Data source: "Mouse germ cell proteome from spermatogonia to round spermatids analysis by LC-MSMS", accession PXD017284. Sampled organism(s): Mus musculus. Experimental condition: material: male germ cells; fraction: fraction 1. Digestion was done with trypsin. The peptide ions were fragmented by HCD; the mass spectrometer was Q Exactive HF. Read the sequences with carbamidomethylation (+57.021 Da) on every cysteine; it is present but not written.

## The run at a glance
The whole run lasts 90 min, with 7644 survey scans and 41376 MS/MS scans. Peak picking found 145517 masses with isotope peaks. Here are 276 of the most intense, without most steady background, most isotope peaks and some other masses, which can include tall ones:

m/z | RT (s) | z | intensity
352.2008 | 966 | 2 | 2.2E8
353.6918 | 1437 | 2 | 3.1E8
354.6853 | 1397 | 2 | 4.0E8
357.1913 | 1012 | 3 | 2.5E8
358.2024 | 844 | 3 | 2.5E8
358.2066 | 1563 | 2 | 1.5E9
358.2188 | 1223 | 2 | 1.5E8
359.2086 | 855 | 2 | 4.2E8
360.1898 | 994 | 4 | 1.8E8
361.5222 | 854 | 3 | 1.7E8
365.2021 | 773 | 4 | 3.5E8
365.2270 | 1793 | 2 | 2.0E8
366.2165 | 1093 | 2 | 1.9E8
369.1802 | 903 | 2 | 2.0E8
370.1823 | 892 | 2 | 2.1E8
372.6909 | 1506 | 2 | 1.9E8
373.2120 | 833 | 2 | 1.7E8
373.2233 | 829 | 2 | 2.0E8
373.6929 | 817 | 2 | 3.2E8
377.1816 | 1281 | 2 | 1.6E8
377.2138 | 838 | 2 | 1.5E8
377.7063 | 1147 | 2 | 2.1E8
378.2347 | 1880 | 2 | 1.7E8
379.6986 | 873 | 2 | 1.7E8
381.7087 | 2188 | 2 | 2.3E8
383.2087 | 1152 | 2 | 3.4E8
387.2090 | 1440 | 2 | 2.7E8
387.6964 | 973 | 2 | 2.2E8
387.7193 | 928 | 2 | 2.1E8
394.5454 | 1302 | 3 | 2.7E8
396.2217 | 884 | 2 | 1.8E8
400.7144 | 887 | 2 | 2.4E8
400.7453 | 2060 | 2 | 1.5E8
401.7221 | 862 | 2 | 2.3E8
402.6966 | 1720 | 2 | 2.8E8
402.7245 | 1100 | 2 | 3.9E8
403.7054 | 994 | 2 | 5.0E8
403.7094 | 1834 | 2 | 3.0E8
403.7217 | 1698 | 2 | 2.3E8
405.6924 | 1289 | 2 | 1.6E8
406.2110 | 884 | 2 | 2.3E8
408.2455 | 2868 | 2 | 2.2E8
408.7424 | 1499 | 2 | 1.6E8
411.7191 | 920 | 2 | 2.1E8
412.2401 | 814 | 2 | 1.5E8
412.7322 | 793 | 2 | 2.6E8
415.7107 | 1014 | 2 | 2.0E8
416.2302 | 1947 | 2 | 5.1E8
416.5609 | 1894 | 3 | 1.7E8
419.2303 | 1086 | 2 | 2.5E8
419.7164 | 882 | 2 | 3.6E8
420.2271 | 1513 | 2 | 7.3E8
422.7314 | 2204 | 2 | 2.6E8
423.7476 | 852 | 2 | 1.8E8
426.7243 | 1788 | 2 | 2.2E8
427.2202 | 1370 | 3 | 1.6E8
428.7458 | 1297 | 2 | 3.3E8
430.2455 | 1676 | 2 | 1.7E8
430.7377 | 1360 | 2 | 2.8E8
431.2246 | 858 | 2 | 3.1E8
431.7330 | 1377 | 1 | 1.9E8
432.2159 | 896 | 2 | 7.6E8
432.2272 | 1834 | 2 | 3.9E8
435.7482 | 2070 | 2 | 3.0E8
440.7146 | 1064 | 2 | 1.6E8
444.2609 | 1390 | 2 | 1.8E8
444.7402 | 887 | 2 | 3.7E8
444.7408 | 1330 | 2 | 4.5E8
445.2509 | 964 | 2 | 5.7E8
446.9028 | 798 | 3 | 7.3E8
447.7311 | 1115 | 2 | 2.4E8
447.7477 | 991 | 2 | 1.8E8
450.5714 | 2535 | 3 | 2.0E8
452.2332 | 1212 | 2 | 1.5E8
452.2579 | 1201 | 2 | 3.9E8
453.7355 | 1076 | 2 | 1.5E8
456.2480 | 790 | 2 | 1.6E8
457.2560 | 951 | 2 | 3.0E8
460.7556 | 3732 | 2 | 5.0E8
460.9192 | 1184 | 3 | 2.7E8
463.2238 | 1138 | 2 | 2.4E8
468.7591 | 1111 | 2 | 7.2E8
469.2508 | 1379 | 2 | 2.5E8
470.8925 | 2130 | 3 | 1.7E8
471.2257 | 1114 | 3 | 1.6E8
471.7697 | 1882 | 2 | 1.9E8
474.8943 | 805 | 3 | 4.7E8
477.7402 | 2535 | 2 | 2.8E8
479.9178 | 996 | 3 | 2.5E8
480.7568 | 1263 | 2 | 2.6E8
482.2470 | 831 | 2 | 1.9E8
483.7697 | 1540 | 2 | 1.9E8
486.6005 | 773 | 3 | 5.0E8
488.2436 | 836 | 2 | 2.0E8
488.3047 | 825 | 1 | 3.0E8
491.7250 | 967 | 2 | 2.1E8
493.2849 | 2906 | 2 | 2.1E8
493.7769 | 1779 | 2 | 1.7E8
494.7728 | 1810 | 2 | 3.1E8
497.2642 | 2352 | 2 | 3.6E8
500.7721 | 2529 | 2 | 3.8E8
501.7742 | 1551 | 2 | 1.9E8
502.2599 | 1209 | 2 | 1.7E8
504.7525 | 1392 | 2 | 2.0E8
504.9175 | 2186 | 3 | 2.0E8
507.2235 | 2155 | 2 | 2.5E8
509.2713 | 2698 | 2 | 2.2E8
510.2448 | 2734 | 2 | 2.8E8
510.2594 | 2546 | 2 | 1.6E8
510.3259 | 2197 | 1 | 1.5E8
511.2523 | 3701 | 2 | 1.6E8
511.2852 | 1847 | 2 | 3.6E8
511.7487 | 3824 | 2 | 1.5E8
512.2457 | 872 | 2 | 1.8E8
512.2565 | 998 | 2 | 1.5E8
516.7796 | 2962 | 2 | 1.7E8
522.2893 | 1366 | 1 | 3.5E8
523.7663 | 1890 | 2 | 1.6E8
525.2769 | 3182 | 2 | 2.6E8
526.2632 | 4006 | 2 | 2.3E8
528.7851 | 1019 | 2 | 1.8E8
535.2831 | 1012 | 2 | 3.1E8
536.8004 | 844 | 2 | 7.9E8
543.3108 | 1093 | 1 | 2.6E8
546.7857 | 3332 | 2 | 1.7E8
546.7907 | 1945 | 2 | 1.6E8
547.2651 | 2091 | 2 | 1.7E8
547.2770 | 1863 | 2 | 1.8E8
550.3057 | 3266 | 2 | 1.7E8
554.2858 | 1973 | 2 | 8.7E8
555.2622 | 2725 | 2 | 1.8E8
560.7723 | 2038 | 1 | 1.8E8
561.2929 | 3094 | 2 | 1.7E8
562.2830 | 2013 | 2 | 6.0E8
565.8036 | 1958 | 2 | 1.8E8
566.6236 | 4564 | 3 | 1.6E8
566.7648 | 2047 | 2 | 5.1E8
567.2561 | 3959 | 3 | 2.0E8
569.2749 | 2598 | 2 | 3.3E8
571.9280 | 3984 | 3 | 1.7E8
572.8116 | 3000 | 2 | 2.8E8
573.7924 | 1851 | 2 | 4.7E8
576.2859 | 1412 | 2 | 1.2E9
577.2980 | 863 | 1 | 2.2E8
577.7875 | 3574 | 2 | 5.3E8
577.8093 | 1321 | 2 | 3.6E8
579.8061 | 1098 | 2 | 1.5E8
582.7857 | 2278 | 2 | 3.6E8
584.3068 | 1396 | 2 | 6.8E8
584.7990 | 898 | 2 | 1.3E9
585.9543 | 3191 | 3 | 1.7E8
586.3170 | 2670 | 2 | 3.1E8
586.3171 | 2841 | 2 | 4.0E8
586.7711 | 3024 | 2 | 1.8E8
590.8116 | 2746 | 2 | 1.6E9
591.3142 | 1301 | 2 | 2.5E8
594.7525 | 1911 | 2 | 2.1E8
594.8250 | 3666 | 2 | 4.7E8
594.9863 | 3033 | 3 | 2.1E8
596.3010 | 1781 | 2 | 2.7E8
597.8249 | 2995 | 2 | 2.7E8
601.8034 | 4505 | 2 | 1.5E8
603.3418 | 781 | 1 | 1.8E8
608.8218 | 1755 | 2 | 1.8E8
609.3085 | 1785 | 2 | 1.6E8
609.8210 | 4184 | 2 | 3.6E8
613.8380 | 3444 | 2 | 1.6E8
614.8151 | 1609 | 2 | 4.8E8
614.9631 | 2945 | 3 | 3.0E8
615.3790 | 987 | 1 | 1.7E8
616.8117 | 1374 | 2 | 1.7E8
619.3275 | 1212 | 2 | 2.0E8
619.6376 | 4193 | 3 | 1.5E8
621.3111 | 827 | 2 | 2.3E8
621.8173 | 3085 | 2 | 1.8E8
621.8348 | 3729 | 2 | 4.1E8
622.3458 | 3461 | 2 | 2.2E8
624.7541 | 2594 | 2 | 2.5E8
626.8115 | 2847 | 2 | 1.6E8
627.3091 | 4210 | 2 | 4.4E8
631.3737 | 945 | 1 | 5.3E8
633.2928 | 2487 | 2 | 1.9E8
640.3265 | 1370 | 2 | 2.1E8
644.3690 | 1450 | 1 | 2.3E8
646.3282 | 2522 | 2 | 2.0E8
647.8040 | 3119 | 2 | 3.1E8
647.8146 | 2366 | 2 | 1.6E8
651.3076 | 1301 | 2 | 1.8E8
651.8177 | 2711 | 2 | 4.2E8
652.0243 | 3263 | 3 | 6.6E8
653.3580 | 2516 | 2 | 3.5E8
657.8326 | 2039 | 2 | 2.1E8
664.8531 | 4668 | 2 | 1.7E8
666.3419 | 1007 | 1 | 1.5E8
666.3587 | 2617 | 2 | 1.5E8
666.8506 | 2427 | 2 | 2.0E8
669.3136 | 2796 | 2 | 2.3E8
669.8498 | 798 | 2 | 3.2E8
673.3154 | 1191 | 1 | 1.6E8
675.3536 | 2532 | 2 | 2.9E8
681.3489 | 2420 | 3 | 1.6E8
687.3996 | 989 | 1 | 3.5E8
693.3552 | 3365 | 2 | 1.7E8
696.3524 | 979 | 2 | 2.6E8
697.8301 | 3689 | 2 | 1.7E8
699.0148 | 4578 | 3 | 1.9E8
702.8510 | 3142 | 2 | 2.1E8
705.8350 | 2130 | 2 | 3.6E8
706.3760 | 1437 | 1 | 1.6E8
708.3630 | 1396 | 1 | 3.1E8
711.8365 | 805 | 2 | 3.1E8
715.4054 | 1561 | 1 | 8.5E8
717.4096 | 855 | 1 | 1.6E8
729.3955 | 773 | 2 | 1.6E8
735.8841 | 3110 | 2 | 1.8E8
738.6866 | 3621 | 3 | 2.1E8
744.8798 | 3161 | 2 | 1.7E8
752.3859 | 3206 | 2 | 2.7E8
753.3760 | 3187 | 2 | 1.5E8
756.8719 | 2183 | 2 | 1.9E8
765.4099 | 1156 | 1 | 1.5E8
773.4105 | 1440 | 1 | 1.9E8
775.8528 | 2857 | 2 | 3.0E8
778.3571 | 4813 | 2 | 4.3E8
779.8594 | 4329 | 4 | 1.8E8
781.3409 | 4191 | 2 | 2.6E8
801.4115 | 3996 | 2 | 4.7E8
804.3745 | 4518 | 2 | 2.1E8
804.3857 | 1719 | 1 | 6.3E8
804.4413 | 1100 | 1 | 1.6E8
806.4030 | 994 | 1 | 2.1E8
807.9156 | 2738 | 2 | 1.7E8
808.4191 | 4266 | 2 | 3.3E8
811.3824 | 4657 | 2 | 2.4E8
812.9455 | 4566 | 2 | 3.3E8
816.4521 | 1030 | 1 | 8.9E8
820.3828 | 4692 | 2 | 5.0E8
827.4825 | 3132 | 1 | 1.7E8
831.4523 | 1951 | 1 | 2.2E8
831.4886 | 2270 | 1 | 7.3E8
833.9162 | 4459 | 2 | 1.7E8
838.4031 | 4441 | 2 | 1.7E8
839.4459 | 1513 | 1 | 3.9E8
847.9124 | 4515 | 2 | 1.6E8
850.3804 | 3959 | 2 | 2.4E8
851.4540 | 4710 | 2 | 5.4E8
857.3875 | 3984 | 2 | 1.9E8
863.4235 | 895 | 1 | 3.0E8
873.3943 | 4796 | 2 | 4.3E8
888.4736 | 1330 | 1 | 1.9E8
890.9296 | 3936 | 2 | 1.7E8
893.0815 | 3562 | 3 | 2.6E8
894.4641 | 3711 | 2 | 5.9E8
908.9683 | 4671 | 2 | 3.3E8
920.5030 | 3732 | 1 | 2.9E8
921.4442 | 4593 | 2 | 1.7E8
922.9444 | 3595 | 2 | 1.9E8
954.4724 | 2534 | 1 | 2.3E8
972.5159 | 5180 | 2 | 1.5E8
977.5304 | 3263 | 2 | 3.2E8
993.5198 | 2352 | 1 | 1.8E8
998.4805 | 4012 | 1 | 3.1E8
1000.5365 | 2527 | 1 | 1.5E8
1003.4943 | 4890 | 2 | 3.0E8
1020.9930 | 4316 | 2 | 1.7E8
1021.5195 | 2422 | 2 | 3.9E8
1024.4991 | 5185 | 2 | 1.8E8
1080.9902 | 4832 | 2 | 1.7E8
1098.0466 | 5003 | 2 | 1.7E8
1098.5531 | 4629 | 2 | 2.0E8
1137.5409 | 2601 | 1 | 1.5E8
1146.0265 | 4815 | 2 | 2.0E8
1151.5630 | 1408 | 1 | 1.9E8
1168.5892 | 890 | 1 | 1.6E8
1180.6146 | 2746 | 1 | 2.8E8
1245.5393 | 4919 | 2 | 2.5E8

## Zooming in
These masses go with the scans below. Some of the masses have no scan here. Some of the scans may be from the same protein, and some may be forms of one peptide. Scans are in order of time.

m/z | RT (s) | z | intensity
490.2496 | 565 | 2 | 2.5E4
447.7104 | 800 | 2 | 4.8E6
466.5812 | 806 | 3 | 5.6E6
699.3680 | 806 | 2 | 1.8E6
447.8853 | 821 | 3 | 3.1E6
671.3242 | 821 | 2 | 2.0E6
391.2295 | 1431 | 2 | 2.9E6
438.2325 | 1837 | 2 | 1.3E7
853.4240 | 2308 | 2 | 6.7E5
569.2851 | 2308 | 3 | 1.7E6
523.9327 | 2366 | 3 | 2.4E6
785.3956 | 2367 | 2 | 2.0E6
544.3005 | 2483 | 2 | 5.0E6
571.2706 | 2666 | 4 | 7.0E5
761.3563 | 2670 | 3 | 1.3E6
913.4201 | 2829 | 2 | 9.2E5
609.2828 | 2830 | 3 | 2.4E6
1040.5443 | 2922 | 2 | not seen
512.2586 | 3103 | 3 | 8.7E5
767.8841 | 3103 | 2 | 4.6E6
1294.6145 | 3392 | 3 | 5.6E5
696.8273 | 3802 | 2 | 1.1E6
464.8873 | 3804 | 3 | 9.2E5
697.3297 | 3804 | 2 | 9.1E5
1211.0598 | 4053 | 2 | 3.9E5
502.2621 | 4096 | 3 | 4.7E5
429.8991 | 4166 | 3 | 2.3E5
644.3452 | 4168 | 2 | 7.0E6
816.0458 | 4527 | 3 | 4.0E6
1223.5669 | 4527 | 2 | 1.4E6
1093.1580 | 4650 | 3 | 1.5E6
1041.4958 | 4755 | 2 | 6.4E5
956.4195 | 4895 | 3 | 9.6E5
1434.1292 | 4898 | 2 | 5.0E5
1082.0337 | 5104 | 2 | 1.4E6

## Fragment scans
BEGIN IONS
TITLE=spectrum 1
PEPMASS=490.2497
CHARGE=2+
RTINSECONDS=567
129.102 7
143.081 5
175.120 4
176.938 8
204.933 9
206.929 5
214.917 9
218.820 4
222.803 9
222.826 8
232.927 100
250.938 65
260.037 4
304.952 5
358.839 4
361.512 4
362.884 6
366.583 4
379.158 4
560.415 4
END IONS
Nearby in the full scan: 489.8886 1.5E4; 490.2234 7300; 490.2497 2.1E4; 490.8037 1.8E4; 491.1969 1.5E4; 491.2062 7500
Assignments: no ion series assigned
Peptide: unassigned

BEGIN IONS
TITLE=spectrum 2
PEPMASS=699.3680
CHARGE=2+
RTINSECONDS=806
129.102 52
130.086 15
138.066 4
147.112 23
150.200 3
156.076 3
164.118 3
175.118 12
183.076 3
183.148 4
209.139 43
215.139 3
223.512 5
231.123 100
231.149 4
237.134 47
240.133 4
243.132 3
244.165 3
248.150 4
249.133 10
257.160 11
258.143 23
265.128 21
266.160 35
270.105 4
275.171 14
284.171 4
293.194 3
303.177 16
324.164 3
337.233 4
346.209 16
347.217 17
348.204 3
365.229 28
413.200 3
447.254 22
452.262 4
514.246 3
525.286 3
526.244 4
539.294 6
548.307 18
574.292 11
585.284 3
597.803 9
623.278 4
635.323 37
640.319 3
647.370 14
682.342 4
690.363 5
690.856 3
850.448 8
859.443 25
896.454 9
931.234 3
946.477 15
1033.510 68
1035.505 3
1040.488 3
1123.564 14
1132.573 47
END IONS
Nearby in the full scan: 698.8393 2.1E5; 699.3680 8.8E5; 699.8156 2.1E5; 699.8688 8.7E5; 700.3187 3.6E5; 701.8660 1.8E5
Assignments: y1-H2O = 129.102; y1-NH3 = 130.086; y1 = 147.112; internal HV-CO = 209.139; internal HV = 237.134; b2-H2O = 248.150; b2-NH3 = 249.133; y2-H2O = 257.160; y2-NH3 = 258.143; b2 = 266.160; y2 = 275.171; internal HVS = 324.164; a3 = 337.233; y3 = 346.209; b3-H2O = 347.217; b3-NH3 = 348.204; b3 = 365.229; internal PDVT = 413.200; y4 = 447.254; b4 = 452.262; internal PDVTT = 514.246; b5 = 539.294; y5 = 548.307; internal PDVTTA = 585.284; y12^2 = 635.323; y6 = 647.370; precursor-H2O^2 = 690.363; precursor-NH3^2 = 690.856; b8 = 850.448; y8 = 859.443; y9 = 946.477; y10 = 1033.510; b10-NH3 = 1035.505; b11 = 1123.564; y11 = 1132.573
Peptide: KHVSSPDVTTAQK, confident, 99%
From: Tyrosyl-DNA phosphodiesterase 1 (Tdp1, Q8BJ37)

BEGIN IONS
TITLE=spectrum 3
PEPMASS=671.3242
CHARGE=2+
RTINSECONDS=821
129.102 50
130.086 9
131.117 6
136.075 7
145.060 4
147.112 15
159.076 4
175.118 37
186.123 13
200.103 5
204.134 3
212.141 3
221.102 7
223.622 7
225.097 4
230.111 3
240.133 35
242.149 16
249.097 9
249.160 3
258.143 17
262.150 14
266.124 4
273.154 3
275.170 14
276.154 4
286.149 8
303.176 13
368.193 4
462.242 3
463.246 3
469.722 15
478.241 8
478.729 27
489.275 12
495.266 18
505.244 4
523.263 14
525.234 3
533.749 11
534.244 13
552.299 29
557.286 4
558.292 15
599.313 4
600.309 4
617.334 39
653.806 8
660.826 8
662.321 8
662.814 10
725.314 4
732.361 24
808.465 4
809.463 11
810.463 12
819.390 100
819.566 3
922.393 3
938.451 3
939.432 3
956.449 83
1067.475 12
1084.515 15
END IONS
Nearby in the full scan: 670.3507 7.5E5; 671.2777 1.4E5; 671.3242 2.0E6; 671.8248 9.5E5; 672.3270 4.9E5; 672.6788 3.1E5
Assignments: b2 = 145.060; y1 = 175.118; internal HS = 225.097; b3-H2O = 240.133; internal LQ = 242.149; b3 = 258.143; internal QH = 266.124; y2-NH3 = 286.149; y2 = 303.176; b4-H2O = 368.193; y8-H2O^2 = 469.722; y8^2 = 478.729; y4 = 489.275; a5 = 495.266; b5-H2O = 505.244; b5 = 523.263; y9-H2O^2 = 533.749; y9-NH3^2 = 534.244; y5-NH3 = 600.309; y5 = 617.334; precursor-H2O^2 = 662.321; precursor-NH3^2 = 662.814; b7 = 725.314; y6 = 732.361; y7 = 819.390; b9-H2O = 922.393; y8-NH3 = 939.432; y8 = 956.449; y9-NH3 = 1067.475; y9 = 1084.515
Peptide: GSLQHSDQSVQR, confident, 99%
From: Transcription termination factor 2 (Ttf2, Q5NC05)

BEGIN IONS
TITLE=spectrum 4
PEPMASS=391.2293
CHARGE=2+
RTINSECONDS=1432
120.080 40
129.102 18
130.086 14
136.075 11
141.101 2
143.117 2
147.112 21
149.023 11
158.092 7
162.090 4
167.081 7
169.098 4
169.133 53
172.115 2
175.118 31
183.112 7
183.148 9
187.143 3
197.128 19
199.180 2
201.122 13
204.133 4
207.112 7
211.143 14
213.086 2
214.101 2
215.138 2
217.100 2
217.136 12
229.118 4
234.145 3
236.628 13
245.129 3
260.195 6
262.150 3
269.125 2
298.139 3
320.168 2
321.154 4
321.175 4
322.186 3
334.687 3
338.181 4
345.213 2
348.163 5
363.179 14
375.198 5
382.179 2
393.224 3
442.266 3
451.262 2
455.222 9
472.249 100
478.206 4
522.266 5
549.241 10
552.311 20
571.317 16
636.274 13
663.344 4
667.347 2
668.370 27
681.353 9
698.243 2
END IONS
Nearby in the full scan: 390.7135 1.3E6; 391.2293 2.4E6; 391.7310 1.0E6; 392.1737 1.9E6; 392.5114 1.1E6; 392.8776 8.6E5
Assignments: y1-NH3 = 158.092; y1 = 175.118; a2 = 183.148; b2 = 211.143; y4^2 = 236.628; internal PAE = 298.139; y6^2 = 334.687; y3 = 375.198; y4-NH3 = 455.222; y4 = 472.249; y5 = 571.317; y6 = 668.370
Peptide: IPVPAER, probable, 95%
From: Segment polarity protein dishevelled homolog DVL-2 (Dvl2, Q60838)
Looks chimeric with: FSADGMR, charge 2, m/z 392.17; its peaks: y3 = 363.179; y4 = 478.206; y5 = 549.241; y6 = 636.274

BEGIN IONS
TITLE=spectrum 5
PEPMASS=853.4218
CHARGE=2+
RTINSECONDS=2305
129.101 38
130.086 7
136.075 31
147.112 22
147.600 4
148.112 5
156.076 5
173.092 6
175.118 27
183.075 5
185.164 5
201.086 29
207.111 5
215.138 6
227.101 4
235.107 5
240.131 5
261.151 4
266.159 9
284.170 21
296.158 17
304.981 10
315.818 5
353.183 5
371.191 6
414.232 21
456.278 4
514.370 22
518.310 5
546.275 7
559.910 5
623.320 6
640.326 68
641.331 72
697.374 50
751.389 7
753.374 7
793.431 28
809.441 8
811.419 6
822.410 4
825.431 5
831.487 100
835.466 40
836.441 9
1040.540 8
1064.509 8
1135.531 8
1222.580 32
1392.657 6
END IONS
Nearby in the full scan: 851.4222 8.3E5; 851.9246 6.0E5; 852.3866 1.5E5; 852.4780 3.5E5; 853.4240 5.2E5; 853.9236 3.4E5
Assignments: y1-H2O = 129.101; y1-NH3 = 130.086; y1 = 147.112; a2 = 173.092; b2-H2O = 183.075; b2 = 201.086; y2-H2O = 266.159; y2 = 284.170; b3-H2O = 296.158; b4-H2O = 353.183; b4 = 371.191; b8-H2O = 753.374; y9 = 1064.509; y11 = 1222.580
Peptide: EALGLSAELNHTADHK, probable, 90%
From: N-alpha-acetyltransferase 16, NatA auxiliary subunit (Naa16, Q9DBB4)

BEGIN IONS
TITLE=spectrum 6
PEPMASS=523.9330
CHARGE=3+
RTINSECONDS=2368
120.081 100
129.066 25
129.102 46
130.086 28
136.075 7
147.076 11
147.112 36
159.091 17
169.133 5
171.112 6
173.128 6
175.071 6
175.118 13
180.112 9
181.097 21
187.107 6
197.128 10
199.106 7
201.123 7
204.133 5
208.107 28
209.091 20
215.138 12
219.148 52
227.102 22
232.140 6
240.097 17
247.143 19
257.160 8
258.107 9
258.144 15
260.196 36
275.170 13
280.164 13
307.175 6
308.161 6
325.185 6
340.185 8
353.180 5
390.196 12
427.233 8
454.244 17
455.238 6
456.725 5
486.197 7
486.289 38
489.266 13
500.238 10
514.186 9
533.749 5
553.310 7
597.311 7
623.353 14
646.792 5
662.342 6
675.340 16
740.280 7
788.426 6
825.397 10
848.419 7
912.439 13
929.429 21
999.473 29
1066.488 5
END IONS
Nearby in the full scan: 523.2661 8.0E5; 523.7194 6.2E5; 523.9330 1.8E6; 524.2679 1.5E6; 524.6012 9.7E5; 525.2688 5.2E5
Assignments: F immonium = 120.081; y1-H2O = 129.102; y1-NH3 = 130.086; internal SS-CO = 147.076; y1 = 147.112; internal PV-CO = 169.133; internal SS = 175.071; internal VS = 187.107; internal PV = 197.128; internal PE-CO = 199.106; b2-H2O = 208.107; b2-NH3 = 209.091; internal VF-CO = 219.148; internal PE = 227.102; internal VF = 247.143; y2 = 260.196; b3-H2O = 307.175; b3-NH3 = 308.161; b3 = 325.185; internal PEL = 340.185; b4-H2O = 454.244; y8^2 = 456.725; y4 = 486.289; y9^2 = 500.238; b10-H2O^2 = 533.749; b5-H2O = 553.310; y5 = 623.353; b12-H2O^2 = 646.792; y7 = 825.397; y8 = 912.439; b9-H2O = 929.429; y9 = 999.473; b10-H2O = 1066.488
Peptide: QPVFVSSSDHPELK, confident, 99%
From: Chromosome-associated kinesin KIF4 (Kif4, P33174)

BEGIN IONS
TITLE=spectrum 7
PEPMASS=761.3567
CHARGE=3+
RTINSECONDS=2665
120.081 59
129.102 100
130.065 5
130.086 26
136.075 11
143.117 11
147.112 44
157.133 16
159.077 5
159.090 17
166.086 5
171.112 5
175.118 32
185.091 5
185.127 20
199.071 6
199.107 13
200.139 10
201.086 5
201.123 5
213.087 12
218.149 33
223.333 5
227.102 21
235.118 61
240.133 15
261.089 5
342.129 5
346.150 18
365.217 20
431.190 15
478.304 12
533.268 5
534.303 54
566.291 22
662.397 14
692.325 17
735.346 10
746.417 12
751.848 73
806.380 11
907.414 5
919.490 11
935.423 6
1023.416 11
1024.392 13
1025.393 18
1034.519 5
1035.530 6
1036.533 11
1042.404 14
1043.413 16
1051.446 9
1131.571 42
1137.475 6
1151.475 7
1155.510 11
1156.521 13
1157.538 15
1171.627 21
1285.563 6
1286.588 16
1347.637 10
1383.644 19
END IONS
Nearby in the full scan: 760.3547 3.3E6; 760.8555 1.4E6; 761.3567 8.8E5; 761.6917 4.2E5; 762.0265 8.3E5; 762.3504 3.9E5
Assignments: F immonium = 120.081; Y immonium = 136.075; W immonium = 159.090; y1 = 175.118; b2-H2O = 240.133; internal EPD = 342.129; y4 = 534.303; y9^2 = 566.291; y5 = 662.397; b6 = 735.346; b7 = 806.380; y7 = 919.490; b8 = 935.423; y8 = 1034.519; y8 iso1 = 1035.530; y9 = 1131.571; y11 = 1347.637
Peptide: KESGFWAESEPDEQKPYVR, confident, 99%
From: Paraneoplastic antigen-like protein 5 (Pnma5, Q5DTT8)

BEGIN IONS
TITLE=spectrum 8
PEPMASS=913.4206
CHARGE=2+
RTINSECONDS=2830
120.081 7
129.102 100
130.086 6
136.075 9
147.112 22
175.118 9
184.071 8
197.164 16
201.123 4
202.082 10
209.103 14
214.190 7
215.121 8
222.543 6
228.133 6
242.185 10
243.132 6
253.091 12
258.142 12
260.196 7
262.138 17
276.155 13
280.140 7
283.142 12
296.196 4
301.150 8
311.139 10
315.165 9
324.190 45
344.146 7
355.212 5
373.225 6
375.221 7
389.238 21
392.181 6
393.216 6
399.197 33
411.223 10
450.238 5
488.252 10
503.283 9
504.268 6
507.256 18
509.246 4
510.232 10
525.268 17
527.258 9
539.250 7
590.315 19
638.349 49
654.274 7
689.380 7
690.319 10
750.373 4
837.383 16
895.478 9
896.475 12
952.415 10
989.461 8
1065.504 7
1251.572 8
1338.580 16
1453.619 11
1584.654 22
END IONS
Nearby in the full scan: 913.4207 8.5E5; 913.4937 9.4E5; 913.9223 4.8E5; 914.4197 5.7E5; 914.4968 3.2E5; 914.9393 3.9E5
Assignments: F immonium = 120.081; y1-H2O = 129.102; y1-NH3 = 130.086; Y immonium = 136.075; y1 = 147.112; a2 = 214.190; b2 = 242.185; y2 = 262.138; b3-H2O = 355.212; b3 = 373.225; y3 = 399.197; b4 = 488.252; y4-H2O = 509.246; y4-NH3 = 510.232; y4 = 527.258; internal LDFY = 539.250; y5 = 690.319; y6 = 837.383; y7 = 952.415; b9 = 989.461; y8 = 1065.504; y10 = 1251.572; y11 = 1338.580; y12 = 1453.619; y13 = 1584.654
Peptide: KIMDSGELDFYQHDK, confident, 99%
From: Glucocorticoid modulatory element-binding protein 2 (Gmeb2, P58929)

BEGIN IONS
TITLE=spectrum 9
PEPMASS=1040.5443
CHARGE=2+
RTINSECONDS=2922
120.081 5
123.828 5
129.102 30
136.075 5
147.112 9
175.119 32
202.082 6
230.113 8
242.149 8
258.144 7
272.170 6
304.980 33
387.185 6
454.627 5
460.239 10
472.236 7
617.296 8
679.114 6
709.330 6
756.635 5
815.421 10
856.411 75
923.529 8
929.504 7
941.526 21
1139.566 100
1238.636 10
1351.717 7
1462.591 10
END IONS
Assignments: y1-H2O = 129.102; y1 = 147.112; internal TQ = 230.113; internal QL = 242.149; b2 = 258.144; b3 = 387.185; y4 = 460.239; internal ETQL = 472.236; y8 = 856.411; b8 = 941.526; y11 = 1139.566; y12 = 1238.636; y13 = 1351.717
Peptide: EKETQLLVPSVPGQNPESK, probable, 90%
From: Transcription termination factor 2 (Ttf2, Q5NC05)

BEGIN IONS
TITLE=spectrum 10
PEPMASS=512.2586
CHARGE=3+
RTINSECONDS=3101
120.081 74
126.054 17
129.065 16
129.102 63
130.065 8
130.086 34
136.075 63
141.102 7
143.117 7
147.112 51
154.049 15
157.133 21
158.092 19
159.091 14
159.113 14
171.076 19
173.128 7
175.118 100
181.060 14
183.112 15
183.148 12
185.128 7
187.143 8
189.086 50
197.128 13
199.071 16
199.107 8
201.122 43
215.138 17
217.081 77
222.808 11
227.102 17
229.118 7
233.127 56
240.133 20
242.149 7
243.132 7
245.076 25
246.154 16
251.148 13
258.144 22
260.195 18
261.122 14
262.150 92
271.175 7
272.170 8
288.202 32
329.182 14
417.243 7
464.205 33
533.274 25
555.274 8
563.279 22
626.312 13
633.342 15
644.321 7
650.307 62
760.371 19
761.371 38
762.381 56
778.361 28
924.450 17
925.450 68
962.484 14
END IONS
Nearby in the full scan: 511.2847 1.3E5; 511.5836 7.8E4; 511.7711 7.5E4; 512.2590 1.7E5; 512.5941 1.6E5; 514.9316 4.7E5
Assignments: y1-NH3 = 158.092; y1 = 175.118; a2 = 189.086; b2-H2O = 199.071; b2 = 217.081; internal GSL-H2O = 240.133; internal GSL = 258.144; y2 = 262.150; internal LQS = 329.182; y4 = 464.205; b6-H2O = 555.274; y5 = 563.279; b7-H2O = 626.312; b7 = 644.321; y6 = 650.307; y7 = 778.361; y9 = 962.484
Peptide: SEVGSLALQSVSDSR, confident, 99%
From: NGFI-A-binding protein 1 (Nab1, Q61122)

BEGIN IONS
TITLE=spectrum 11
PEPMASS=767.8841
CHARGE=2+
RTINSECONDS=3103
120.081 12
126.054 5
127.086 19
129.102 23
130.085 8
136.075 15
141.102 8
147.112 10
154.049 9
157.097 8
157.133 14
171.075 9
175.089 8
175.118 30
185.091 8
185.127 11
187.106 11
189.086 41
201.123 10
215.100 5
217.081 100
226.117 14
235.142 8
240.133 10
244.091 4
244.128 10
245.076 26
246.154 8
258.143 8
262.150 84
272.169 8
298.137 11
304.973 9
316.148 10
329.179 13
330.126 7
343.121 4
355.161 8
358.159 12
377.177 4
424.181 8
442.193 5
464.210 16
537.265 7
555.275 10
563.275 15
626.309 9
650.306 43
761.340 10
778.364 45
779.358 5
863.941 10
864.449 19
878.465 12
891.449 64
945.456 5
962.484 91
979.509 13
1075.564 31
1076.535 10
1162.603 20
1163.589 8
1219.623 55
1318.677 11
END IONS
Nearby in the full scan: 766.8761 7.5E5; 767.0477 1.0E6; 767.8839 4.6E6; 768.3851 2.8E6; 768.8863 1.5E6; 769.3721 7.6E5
The same neutral mass as scan 10, in a different charge state and at about the same time. Shared peaks include scan 10's b2, y1, y2, y4, y5, y6, y7 and y9.
Assignments: internal VG-CO = 129.102; internal VG = 157.097; internal LA-CO = 157.133; y1 = 175.118; internal LA = 185.127; internal SV = 187.106; a2 = 189.086; internal SL = 201.123; b2 = 217.081; internal VGS-H2O = 226.117; internal GSL-H2O = 240.133; internal VGS = 244.128; internal GSL = 258.143; y2 = 262.150; b3-H2O = 298.137; b3 = 316.148; internal LQS = 329.179; b4-H2O = 355.161; y3 = 377.177; b5-H2O = 442.193; y4 = 464.210; b6-H2O = 555.275; y5 = 563.275; b7-H2O = 626.309; y6 = 650.306; y7-NH3 = 761.340; y7 = 778.364; y8 = 891.449; y9-NH3 = 945.456; y9 = 962.484; y10 = 1075.564; y11 = 1162.603; y12 = 1219.623; y13 = 1318.677
Peptide: SEVGSLALQSVSDSR, confident, 99%
From: NGFI-A-binding protein 1 (Nab1, Q61122)

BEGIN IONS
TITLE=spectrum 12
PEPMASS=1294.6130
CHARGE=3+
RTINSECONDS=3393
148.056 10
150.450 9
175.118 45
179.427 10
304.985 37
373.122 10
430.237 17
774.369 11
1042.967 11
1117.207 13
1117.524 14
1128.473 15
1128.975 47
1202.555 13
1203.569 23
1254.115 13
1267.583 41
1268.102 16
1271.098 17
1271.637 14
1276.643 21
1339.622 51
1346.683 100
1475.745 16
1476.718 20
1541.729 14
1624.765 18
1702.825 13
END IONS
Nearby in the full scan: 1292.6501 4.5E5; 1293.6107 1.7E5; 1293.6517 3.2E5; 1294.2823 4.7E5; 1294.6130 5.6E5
Assignments: y1 = 175.118; b8 = 774.369; b24^2 = 1267.583; y23^2 = 1271.098; b13 = 1339.622; y12 = 1346.683; y13 = 1475.745; y15 = 1702.825
Peptide: TSGIGDSRPPSFHPN(+0.98)VSSSHENLEPETETESVVSLR as its M+2 isotope, unlikely, 35%; else TSGIGDSRPPSFHPNVSSSHEN(+0.98)LEPETETESVVSLR as its M+2 isotope, unlikely, 20%; else other, possible, 45%
From: Segment polarity protein dishevelled homolog DVL-2 (Dvl2, Q60838), if the peptide is right

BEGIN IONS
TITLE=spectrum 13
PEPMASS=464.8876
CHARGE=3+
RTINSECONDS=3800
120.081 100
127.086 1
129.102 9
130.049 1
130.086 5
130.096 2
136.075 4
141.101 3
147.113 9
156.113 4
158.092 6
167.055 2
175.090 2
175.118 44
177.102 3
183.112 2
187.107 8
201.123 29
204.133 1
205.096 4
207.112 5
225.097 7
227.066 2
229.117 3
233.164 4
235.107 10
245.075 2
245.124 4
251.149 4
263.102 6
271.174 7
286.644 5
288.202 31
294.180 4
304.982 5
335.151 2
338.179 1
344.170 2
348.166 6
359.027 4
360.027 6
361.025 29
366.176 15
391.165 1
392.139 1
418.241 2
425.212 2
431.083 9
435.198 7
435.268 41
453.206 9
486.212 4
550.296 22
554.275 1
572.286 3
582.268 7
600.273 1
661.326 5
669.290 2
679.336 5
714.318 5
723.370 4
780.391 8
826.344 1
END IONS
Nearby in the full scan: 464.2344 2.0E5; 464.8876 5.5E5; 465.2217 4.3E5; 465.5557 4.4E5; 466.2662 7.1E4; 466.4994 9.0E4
Assignments: F immonium = 120.081; y1-NH3 = 158.092; y1 = 175.118; a2 = 201.123; internal SF-CO = 207.112; internal HS = 225.097; internal ED-H2O = 227.066; b2 = 229.117; internal SF = 235.107; internal ED = 245.075; internal LH = 251.149; internal DF = 263.102; y2-NH3 = 271.174; y2 = 288.202; a3 = 338.179; b3-H2O = 348.166; b3 = 366.176; y3-NH3 = 418.241; a4 = 425.212; b4-H2O = 435.198; y3 = 435.268; b4 = 453.206; y4 = 550.296; b5-H2O = 582.268; b5 = 600.273; y5-H2O = 661.326; y5 = 679.336; b6 = 714.318
Peptide: DLHSFNEDFLR, confident, 99%
From: N-alpha-acetyltransferase 16, NatA auxiliary subunit (Naa16, Q9DBB4)

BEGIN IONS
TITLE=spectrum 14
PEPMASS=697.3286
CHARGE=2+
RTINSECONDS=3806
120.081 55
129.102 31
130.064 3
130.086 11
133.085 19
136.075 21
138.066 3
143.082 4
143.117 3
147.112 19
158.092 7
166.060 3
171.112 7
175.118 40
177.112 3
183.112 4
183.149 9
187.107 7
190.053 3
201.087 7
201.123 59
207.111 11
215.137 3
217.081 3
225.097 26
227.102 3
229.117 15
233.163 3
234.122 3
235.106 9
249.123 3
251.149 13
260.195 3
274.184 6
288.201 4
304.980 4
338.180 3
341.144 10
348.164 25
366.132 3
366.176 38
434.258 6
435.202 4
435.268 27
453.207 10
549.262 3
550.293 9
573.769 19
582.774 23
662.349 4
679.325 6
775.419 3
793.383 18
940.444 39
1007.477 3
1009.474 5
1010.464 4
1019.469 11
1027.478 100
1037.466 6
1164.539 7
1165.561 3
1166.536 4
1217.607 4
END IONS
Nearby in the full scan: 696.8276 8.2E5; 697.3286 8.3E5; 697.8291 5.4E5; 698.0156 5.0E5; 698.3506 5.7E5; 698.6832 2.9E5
Assignments: F immonium = 120.081; y1-NH3 = 158.092; y1 = 175.118; a2 = 201.123; internal SF-CO = 207.111; internal HS = 225.097; b2 = 229.117; internal SF = 235.106; internal LH = 251.149; y2 = 288.201; a3 = 338.180; b3-H2O = 348.164; b3 = 366.176; y3 = 435.268; b4 = 453.207; y4 = 550.293; y9-H2O^2 = 573.769; y9^2 = 582.774; y6 = 793.383; y7 = 940.444; y8-H2O = 1009.474; y8 = 1027.478; y9 = 1164.539
Peptide: DLHSFNEDFLR as its M+1 isotope, confident, 99%
From: N-alpha-acetyltransferase 16, NatA auxiliary subunit (Naa16, Q9DBB4)

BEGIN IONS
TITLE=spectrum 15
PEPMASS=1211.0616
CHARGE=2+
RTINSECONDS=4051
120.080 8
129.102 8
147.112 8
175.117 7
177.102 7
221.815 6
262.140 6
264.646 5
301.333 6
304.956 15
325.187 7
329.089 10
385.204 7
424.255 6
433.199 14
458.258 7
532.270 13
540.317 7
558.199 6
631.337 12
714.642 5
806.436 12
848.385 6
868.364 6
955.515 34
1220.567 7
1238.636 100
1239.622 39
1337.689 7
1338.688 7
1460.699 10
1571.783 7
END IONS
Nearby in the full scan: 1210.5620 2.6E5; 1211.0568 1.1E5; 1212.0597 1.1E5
Assignments: F immonium = 120.080; y1-H2O = 129.102; y1 = 147.112; y2 = 262.140; internal PQV = 325.187; b3-H2O = 329.089; internal PQVV = 424.255; y4 = 433.199; y5 = 532.270; b5-H2O = 558.199; y6 = 631.337; y9 = 955.515; y12 = 1238.636; y13 = 1337.689; y13 iso1 = 1338.688; y15 = 1571.783
Peptide: EGCQTCLSFVPGEPQVVVGNDK as its M+1 isotope, probable, 90%
From: Chromosome-associated kinesin KIF4 (Kif4, P33174)

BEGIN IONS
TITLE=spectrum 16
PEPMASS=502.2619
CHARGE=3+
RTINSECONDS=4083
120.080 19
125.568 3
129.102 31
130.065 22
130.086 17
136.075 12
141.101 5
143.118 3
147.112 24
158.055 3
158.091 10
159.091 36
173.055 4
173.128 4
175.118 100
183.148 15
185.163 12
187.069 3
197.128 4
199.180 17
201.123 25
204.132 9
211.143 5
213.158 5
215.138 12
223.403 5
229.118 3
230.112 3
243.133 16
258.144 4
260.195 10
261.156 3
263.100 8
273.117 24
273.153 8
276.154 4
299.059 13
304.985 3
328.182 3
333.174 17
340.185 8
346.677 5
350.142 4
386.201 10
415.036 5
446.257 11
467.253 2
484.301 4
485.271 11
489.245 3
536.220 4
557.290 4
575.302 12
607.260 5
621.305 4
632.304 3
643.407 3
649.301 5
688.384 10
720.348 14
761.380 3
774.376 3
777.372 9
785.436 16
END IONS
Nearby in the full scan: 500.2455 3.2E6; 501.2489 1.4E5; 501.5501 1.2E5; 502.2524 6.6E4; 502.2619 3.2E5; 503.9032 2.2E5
Assignments: y1-H2O = 129.102; y1-NH3 = 130.086; a2 = 141.101; y1 = 147.112; W immonium = 159.091; y2-H2O = 258.144; y2 = 276.154; y3 = 333.174; internal PLE = 340.185; internal PDH = 350.142; y4 = 446.257; internal PDHW = 536.220; y5-H2O = 557.290; y5 = 575.302; b5 = 607.260; y6 = 688.384; b6 = 720.348; y7 = 785.436
Peptide: APDHWLPLEIGEK, confident, 99%
From: Lipoyl amidotransferase LIPT1, mitochondrial (Lipt1, Q8VCM4)

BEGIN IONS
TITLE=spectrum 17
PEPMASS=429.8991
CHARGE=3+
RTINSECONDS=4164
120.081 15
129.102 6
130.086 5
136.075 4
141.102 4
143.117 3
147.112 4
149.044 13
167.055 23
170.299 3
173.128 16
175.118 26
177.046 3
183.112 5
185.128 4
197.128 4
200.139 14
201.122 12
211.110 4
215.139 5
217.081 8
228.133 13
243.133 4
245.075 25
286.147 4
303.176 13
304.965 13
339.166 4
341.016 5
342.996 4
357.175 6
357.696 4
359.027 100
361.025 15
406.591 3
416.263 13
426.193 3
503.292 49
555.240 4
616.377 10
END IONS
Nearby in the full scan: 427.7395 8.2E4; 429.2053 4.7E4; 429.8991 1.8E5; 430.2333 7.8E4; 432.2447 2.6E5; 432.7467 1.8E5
Assignments: y1 = 175.118; a2 = 200.139; b2-NH3 = 211.110; b2 = 228.133; y2-NH3 = 286.147; y2 = 303.176; b3-H2O = 339.166; b3 = 357.175; y3 = 416.263; b4-H2O = 426.193; y4 = 503.292; b5-H2O = 555.240; y5 = 616.377
Peptide: NLESEVLSLQR, confident, 99%
From: Chromosome-associated kinesin KIF4 (Kif4, P33174)

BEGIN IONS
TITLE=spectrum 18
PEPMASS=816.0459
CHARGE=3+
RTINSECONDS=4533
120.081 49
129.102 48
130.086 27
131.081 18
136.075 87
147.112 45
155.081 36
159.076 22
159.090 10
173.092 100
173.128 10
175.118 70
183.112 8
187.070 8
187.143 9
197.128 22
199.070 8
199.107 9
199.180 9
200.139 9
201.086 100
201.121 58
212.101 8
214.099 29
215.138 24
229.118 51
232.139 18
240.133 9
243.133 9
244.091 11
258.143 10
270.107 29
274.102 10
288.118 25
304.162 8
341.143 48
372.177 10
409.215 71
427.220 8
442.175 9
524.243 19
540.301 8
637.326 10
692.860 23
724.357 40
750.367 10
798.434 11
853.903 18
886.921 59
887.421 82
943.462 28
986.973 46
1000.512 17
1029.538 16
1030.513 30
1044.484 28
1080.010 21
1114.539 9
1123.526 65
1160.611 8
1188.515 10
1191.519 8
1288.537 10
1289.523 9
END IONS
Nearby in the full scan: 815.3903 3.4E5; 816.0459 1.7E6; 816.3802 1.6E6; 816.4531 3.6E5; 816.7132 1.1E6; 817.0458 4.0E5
Assignments: internal SA-CO = 131.081; Y immonium = 136.075; internal SA = 159.076; a2 = 173.092; internal SL-CO = 173.128; y1 = 175.118; internal SL-H2O = 183.112; internal AD = 187.070; b2 = 201.086; internal SL = 201.121; internal DL = 229.118; internal SLG-H2O = 240.133; internal SLG = 258.143; b3-H2O = 270.107; internal SAD = 274.102; b3 = 288.118; b4-H2O = 341.143; y3 = 409.215; y4 = 524.243; y5 = 637.326; y11^2 = 692.860; y6 = 724.357; y12^2 = 750.367; y15^2 = 886.921; y7 = 887.421; y16^2 = 943.462; y17^2 = 986.973; y8 = 1000.512; y18^2 = 1044.484; y19^2 = 1080.010; y20^2 = 1123.526
Peptide: AESADSLGSEDRDLLYSIDAYR, confident, 99%
From: Anillin (Anln, Q8K298)

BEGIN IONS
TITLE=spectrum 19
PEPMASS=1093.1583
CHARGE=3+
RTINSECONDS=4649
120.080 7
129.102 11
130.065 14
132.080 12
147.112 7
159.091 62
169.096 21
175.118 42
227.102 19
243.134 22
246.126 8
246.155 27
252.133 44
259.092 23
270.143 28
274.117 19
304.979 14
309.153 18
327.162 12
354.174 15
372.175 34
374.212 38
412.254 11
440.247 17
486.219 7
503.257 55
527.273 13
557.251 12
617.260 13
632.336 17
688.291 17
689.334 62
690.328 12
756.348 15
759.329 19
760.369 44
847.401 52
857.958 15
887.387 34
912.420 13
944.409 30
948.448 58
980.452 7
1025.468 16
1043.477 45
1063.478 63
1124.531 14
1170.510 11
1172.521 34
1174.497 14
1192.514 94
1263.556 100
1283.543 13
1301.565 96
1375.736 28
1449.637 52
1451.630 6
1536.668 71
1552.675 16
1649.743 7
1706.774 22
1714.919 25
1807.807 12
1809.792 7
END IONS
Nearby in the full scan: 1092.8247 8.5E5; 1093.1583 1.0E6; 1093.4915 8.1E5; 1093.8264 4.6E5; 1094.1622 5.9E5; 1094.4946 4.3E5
Assignments: W immonium = 159.091; internal PA = 169.096; y1 = 175.118; internal EP = 227.102; y2 = 246.155; y4^2 = 252.133; internal EE = 259.092; internal PAT = 270.143; internal SW = 274.117; internal PATG = 327.162; y6-NH3^2 = 372.175; y3 = 374.212; internal PATGL = 440.247; internal PTGTE = 486.219; y4 = 503.257; internal PTGTEA = 557.251; b6 = 617.260; b7 = 688.291; y5 = 689.334; b8 = 759.329; y6 = 760.369; y7 = 847.401; b9 = 887.387; b10 = 944.409; y8 = 948.448; b11-H2O = 1025.468; b11 = 1043.477; y9 = 1063.478; b12 = 1172.521; y10-H2O = 1174.497; y10 = 1192.514; y11 = 1263.556; b13-H2O = 1283.543; b13 = 1301.565; y12 = 1449.637; b15-H2O = 1451.630; y13 = 1536.668; b16-H2O = 1552.675; y14 = 1649.743; y15 = 1706.774; y16 = 1807.807
Peptide: MPTGTEAAQGVEEPATGLSWAEDTSAWEQAR as its M+1 isotope, confident, 99%
From: Paraneoplastic antigen-like protein 5 (Pnma5, Q5DTT8)

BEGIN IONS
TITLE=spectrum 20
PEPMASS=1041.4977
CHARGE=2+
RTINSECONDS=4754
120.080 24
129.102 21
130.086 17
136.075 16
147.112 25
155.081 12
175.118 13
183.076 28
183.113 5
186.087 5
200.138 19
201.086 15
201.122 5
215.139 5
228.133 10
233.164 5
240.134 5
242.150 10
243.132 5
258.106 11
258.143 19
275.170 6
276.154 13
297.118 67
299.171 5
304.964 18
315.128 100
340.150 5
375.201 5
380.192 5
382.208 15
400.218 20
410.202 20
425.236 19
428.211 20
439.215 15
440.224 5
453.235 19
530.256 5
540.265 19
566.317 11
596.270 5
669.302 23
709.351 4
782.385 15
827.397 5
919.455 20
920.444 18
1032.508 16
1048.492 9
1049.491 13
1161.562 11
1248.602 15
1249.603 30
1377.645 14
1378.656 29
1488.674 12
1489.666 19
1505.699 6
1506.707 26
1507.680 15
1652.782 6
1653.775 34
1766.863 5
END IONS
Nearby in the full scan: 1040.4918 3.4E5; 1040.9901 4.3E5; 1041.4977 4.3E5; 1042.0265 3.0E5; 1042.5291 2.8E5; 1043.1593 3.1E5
Assignments: F immonium = 120.080; y1-H2O = 129.102; y1-NH3 = 130.086; Y immonium = 136.075; y1 = 147.112; b2-H2O = 183.076; internal SL-H2O = 183.113; internal AN = 186.087; internal NL-CO = 200.138; b2 = 201.086; internal SL = 201.122; internal LE-CO = 215.139; internal NL = 228.133; internal LE = 243.132; internal QE = 258.106; y2-H2O = 258.143; y2 = 276.154; b3-H2O = 297.118; internal ANL = 299.171; b3 = 315.128; internal NLF = 375.201; internal LEH = 380.192; a4 = 400.218; b4-H2O = 410.202; b4 = 428.211; y3 = 439.215; y4 = 540.265; y5 = 669.302; y6 = 782.385; y7 = 919.455; b9 = 1032.508; y8 = 1048.492; y8 iso1 = 1049.491; y10 = 1248.602; y10 iso1 = 1249.603; y11 = 1377.645; y11 iso1 = 1378.656; y12-NH3 = 1488.674; y12-NH3 iso1 = 1489.666; y12 = 1505.699; y12 iso1 = 1506.707; y13 = 1652.782; y13 iso1 = 1653.775
Peptide: EANLFQESLEHIETYEK as its M+2 isotope, confident, 99%
From: N-alpha-acetyltransferase 16, NatA auxiliary subunit (Naa16, Q9DBB4)

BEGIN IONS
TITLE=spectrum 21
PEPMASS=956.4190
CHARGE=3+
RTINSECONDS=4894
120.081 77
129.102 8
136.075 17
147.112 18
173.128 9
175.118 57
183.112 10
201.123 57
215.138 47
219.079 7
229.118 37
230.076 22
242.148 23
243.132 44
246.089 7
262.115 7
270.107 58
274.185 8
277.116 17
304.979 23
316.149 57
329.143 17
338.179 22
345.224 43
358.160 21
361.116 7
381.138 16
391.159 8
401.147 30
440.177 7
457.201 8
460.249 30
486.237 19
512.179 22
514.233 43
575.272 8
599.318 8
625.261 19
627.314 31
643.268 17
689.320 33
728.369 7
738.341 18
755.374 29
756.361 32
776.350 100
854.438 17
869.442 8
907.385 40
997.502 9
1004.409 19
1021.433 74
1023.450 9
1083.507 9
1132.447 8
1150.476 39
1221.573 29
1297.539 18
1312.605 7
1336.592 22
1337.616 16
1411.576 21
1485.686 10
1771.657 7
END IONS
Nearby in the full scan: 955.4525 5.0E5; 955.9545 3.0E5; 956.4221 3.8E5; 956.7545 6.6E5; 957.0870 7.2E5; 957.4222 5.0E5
Assignments: F immonium = 120.081; y1 = 175.118; a2 = 215.138; internal MS = 219.079; internal ND = 230.076; internal LQ = 242.148; b2 = 243.132; internal MN = 246.089; internal NF = 262.115; internal PGD = 270.107; y2 = 274.185; internal FE = 277.116; internal VND = 329.143; y3 = 345.224; internal NDM = 361.116; internal NFE = 391.159; internal PGDM = 401.147; internal QVND = 457.201; y4 = 460.249; internal PGDML = 514.233; y5 = 575.272; b6-H2O = 625.261; internal PGDMLL = 627.314; b6 = 643.268; y6 = 689.320; b7-H2O = 738.341; b7 = 756.361; y7 = 776.350; b8 = 869.442; y8 = 907.385; b9 = 997.502; y9-NH3 = 1004.409; y9 = 1021.433; y10-H2O = 1132.447; y10 = 1150.476; y11 = 1297.539; y12 = 1411.576; y15 = 1771.657
Peptide: IEPGDMLLQVNDMNFENMSNDDAVR, confident, 99%
From: Segment polarity protein dishevelled homolog DVL-2 (Dvl2, Q60838)

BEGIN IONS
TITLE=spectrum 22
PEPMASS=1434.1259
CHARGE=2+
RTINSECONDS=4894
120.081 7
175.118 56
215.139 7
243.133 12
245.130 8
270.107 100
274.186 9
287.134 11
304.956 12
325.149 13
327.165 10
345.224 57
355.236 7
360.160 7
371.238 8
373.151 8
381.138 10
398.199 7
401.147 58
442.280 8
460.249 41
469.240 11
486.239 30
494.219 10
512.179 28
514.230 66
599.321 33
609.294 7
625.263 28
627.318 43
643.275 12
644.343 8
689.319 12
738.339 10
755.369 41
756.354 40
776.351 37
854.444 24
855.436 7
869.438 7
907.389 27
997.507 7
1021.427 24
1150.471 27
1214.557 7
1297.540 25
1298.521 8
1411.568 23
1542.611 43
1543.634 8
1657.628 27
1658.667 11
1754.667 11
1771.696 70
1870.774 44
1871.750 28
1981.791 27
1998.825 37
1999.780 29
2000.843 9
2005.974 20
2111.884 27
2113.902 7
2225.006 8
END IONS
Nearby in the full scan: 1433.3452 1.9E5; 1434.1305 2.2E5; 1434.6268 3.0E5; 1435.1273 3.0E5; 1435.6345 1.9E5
Same neutral mass as scan 21, at another charge and at about the same time. The peaks in common include that scan's y4, y6, y7, y8, y9, y10, y11 and y12.
Assignments: F immonium = 120.081; y1 = 175.118; a2 = 215.139; b2 = 243.133; internal ML = 245.130; internal PGD = 270.107; y2 = 274.186; y3 = 345.224; internal DML = 360.160; internal PGDM = 401.147; y4 = 460.249; b5-H2O = 494.219; internal PGDML = 514.230; b6-H2O = 625.263; internal PGDMLL = 627.318; b6 = 643.275; y6 = 689.319; b7-H2O = 738.339; b7 = 756.354; y7 = 776.351; b8 = 869.438; y8 = 907.389; b9 = 997.507; y9 = 1021.427; y10 = 1150.471; y11 = 1297.540; y12 = 1411.568; y13 = 1542.611; y14 = 1657.628; y15-NH3 = 1754.667; y15 = 1771.696; y16 = 1870.774; y17-NH3 = 1981.791; y17 = 1998.825; y18 = 2111.884; y19 = 2225.006
Peptide: IEPGDMLLQVNDMNFENMSNDDAVR, confident, 99%
From: Segment polarity protein dishevelled homolog DVL-2 (Dvl2, Q60838)

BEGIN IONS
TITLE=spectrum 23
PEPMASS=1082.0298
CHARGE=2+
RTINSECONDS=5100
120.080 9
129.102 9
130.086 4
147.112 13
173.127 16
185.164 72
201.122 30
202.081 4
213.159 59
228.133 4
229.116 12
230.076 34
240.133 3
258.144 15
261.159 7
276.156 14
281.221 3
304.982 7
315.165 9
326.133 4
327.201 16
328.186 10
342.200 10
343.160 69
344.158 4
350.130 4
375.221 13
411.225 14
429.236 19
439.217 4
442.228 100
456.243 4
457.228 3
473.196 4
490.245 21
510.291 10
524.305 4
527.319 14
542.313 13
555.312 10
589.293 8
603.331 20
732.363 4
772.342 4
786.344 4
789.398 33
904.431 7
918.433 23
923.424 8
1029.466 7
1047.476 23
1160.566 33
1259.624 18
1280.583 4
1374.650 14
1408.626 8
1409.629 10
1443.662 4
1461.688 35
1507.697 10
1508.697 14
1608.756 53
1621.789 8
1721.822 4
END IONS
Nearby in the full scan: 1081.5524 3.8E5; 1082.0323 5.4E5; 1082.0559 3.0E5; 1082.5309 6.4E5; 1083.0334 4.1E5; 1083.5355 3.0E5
Assignments: F immonium = 120.080; y1-H2O = 129.102; y1-NH3 = 130.086; y1 = 147.112; a2 = 185.164; internal DI-CO = 201.122; internal ND-CO = 202.081; b2 = 213.159; internal IN = 228.133; internal DI = 229.116; internal ND = 230.076; y2-H2O = 258.144; internal IF = 261.159; y2 = 276.156; b3 = 327.201; internal DVL = 328.186; internal VLE = 342.200; internal IND = 343.160; internal FSD = 350.130; y3 = 375.221; b4 = 442.228; internal INDI = 456.243; internal DVLE = 457.228; y4 = 490.245; a5 = 527.319; b5 = 555.312; y5 = 603.331; y6 = 732.363; y7 = 789.398; b8 = 904.431; y8 = 918.433; y9-H2O = 1029.466; y9 = 1047.476; y10 = 1160.566; y11 = 1259.624; y12 = 1374.650; y13-H2O = 1443.662; y13 = 1461.688; y14 = 1608.756; y15 = 1721.822
Peptide: VINDIFSDVLEEGELDVEK, confident, 99%
From: Anillin (Anln, Q8K298)

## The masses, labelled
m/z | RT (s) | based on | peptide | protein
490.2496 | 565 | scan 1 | unlabelled | -
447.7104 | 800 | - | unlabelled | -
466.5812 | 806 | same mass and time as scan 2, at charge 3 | KHVSSPDVTTAQK | Tdp1
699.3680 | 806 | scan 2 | KHVSSPDVTTAQK | Tdp1
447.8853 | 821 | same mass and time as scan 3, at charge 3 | GSLQHSDQSVQR | Ttf2
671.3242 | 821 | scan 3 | GSLQHSDQSVQR | Ttf2
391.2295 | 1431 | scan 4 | IPVPAER | Dvl2
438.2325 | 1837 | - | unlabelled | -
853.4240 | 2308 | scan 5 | EALGLSAELNHTADHK | Naa16
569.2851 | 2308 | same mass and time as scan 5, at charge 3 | EALGLSAELNHTADHK | Naa16
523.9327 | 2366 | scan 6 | QPVFVSSSDHPELK | Kif4
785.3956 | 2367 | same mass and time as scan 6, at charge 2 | QPVFVSSSDHPELK | Kif4
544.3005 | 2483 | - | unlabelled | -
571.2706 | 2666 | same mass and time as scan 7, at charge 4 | KESGFWAESEPDEQKPYVR | Pnma5
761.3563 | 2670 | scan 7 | KESGFWAESEPDEQKPYVR | Pnma5
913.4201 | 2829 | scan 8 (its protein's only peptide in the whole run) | KIMDSGELDFYQHDK | Gmeb2 (rests on one peptide)
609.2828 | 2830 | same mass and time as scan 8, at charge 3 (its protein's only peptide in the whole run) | KIMDSGELDFYQHDK | Gmeb2 (rests on one peptide)
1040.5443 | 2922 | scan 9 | EKETQLLVPSVPGQNPESK | Ttf2
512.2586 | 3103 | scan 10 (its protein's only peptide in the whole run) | SEVGSLALQSVSDSR | Nab1 (rests on one peptide)
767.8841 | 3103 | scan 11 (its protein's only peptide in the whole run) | SEVGSLALQSVSDSR | Nab1 (rests on one peptide)
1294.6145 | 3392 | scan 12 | TSGIGDSRPPSFHPN(+0.98)VSSSHENLEPETETESVVSLR as its M+2 isotope (only a guess) | Dvl2, if the peptide is right
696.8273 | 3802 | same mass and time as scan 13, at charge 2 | DLHSFNEDFLR | Naa16
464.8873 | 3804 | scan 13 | DLHSFNEDFLR | Naa16
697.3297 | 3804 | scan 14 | DLHSFNEDFLR as its M+1 isotope | Naa16
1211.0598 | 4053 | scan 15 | EGCQTCLSFVPGEPQVVVGNDK as its M+1 isotope | Kif4
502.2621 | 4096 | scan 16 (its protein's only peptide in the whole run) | APDHWLPLEIGEK | Lipt1 (rests on one peptide)
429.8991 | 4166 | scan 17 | NLESEVLSLQR | Kif4
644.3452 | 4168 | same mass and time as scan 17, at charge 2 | NLESEVLSLQR | Kif4
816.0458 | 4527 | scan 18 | AESADSLGSEDRDLLYSIDAYR | Anln
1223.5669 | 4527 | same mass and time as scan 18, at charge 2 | AESADSLGSEDRDLLYSIDAYR | Anln
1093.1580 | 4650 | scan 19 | MPTGTEAAQGVEEPATGLSWAEDTSAWEQAR as its M+1 isotope | Pnma5
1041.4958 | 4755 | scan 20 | EANLFQESLEHIETYEK as its M+2 isotope | Naa16
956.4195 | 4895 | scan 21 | IEPGDMLLQVNDMNFENMSNDDAVR | Dvl2
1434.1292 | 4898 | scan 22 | IEPGDMLLQVNDMNFENMSNDDAVR | Dvl2
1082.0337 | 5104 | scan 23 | VINDIFSDVLEEGELDVEK | Anln

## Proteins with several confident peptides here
- Scans 3 and 9: 2 peptides of Transcription termination factor 2 (Ttf2, Q5NC05). These scans cover residues 249-267 and 358-369 of its 1138 residues.
- Scans 4, 21 and 22: 2 peptides of Segment polarity protein dishevelled homolog DVL-2 (Dvl2, Q60838). These scans cover residues 31-37 and 311-335 of its 736 residues. Scan 12 may belong here too.
- Scans 5, 13, 14 and 20: 3 peptides of N-alpha-acetyltransferase 16, NatA auxiliary subunit (Naa16, Q9DBB4). These scans cover residues 202-218, 745-755 and 843-858 of its 864 residues.
- Scans 6, 15 and 17: 3 peptides of Chromosome-associated kinesin KIF4 (Kif4, P33174). These scans cover residues 26-47, 564-574 and 1180-1193 of its 1231 residues.
- Scans 7 and 19: 2 peptides of Paraneoplastic antigen-like protein 5 (Pnma5, Q5DTT8). These scans cover residues 397-415 and 549-579 of its 618 residues.
- Scans 18 and 23: 2 peptides of Anillin (Anln, Q8K298). These scans cover residues 559-577 and 651-672 of its 1121 residues.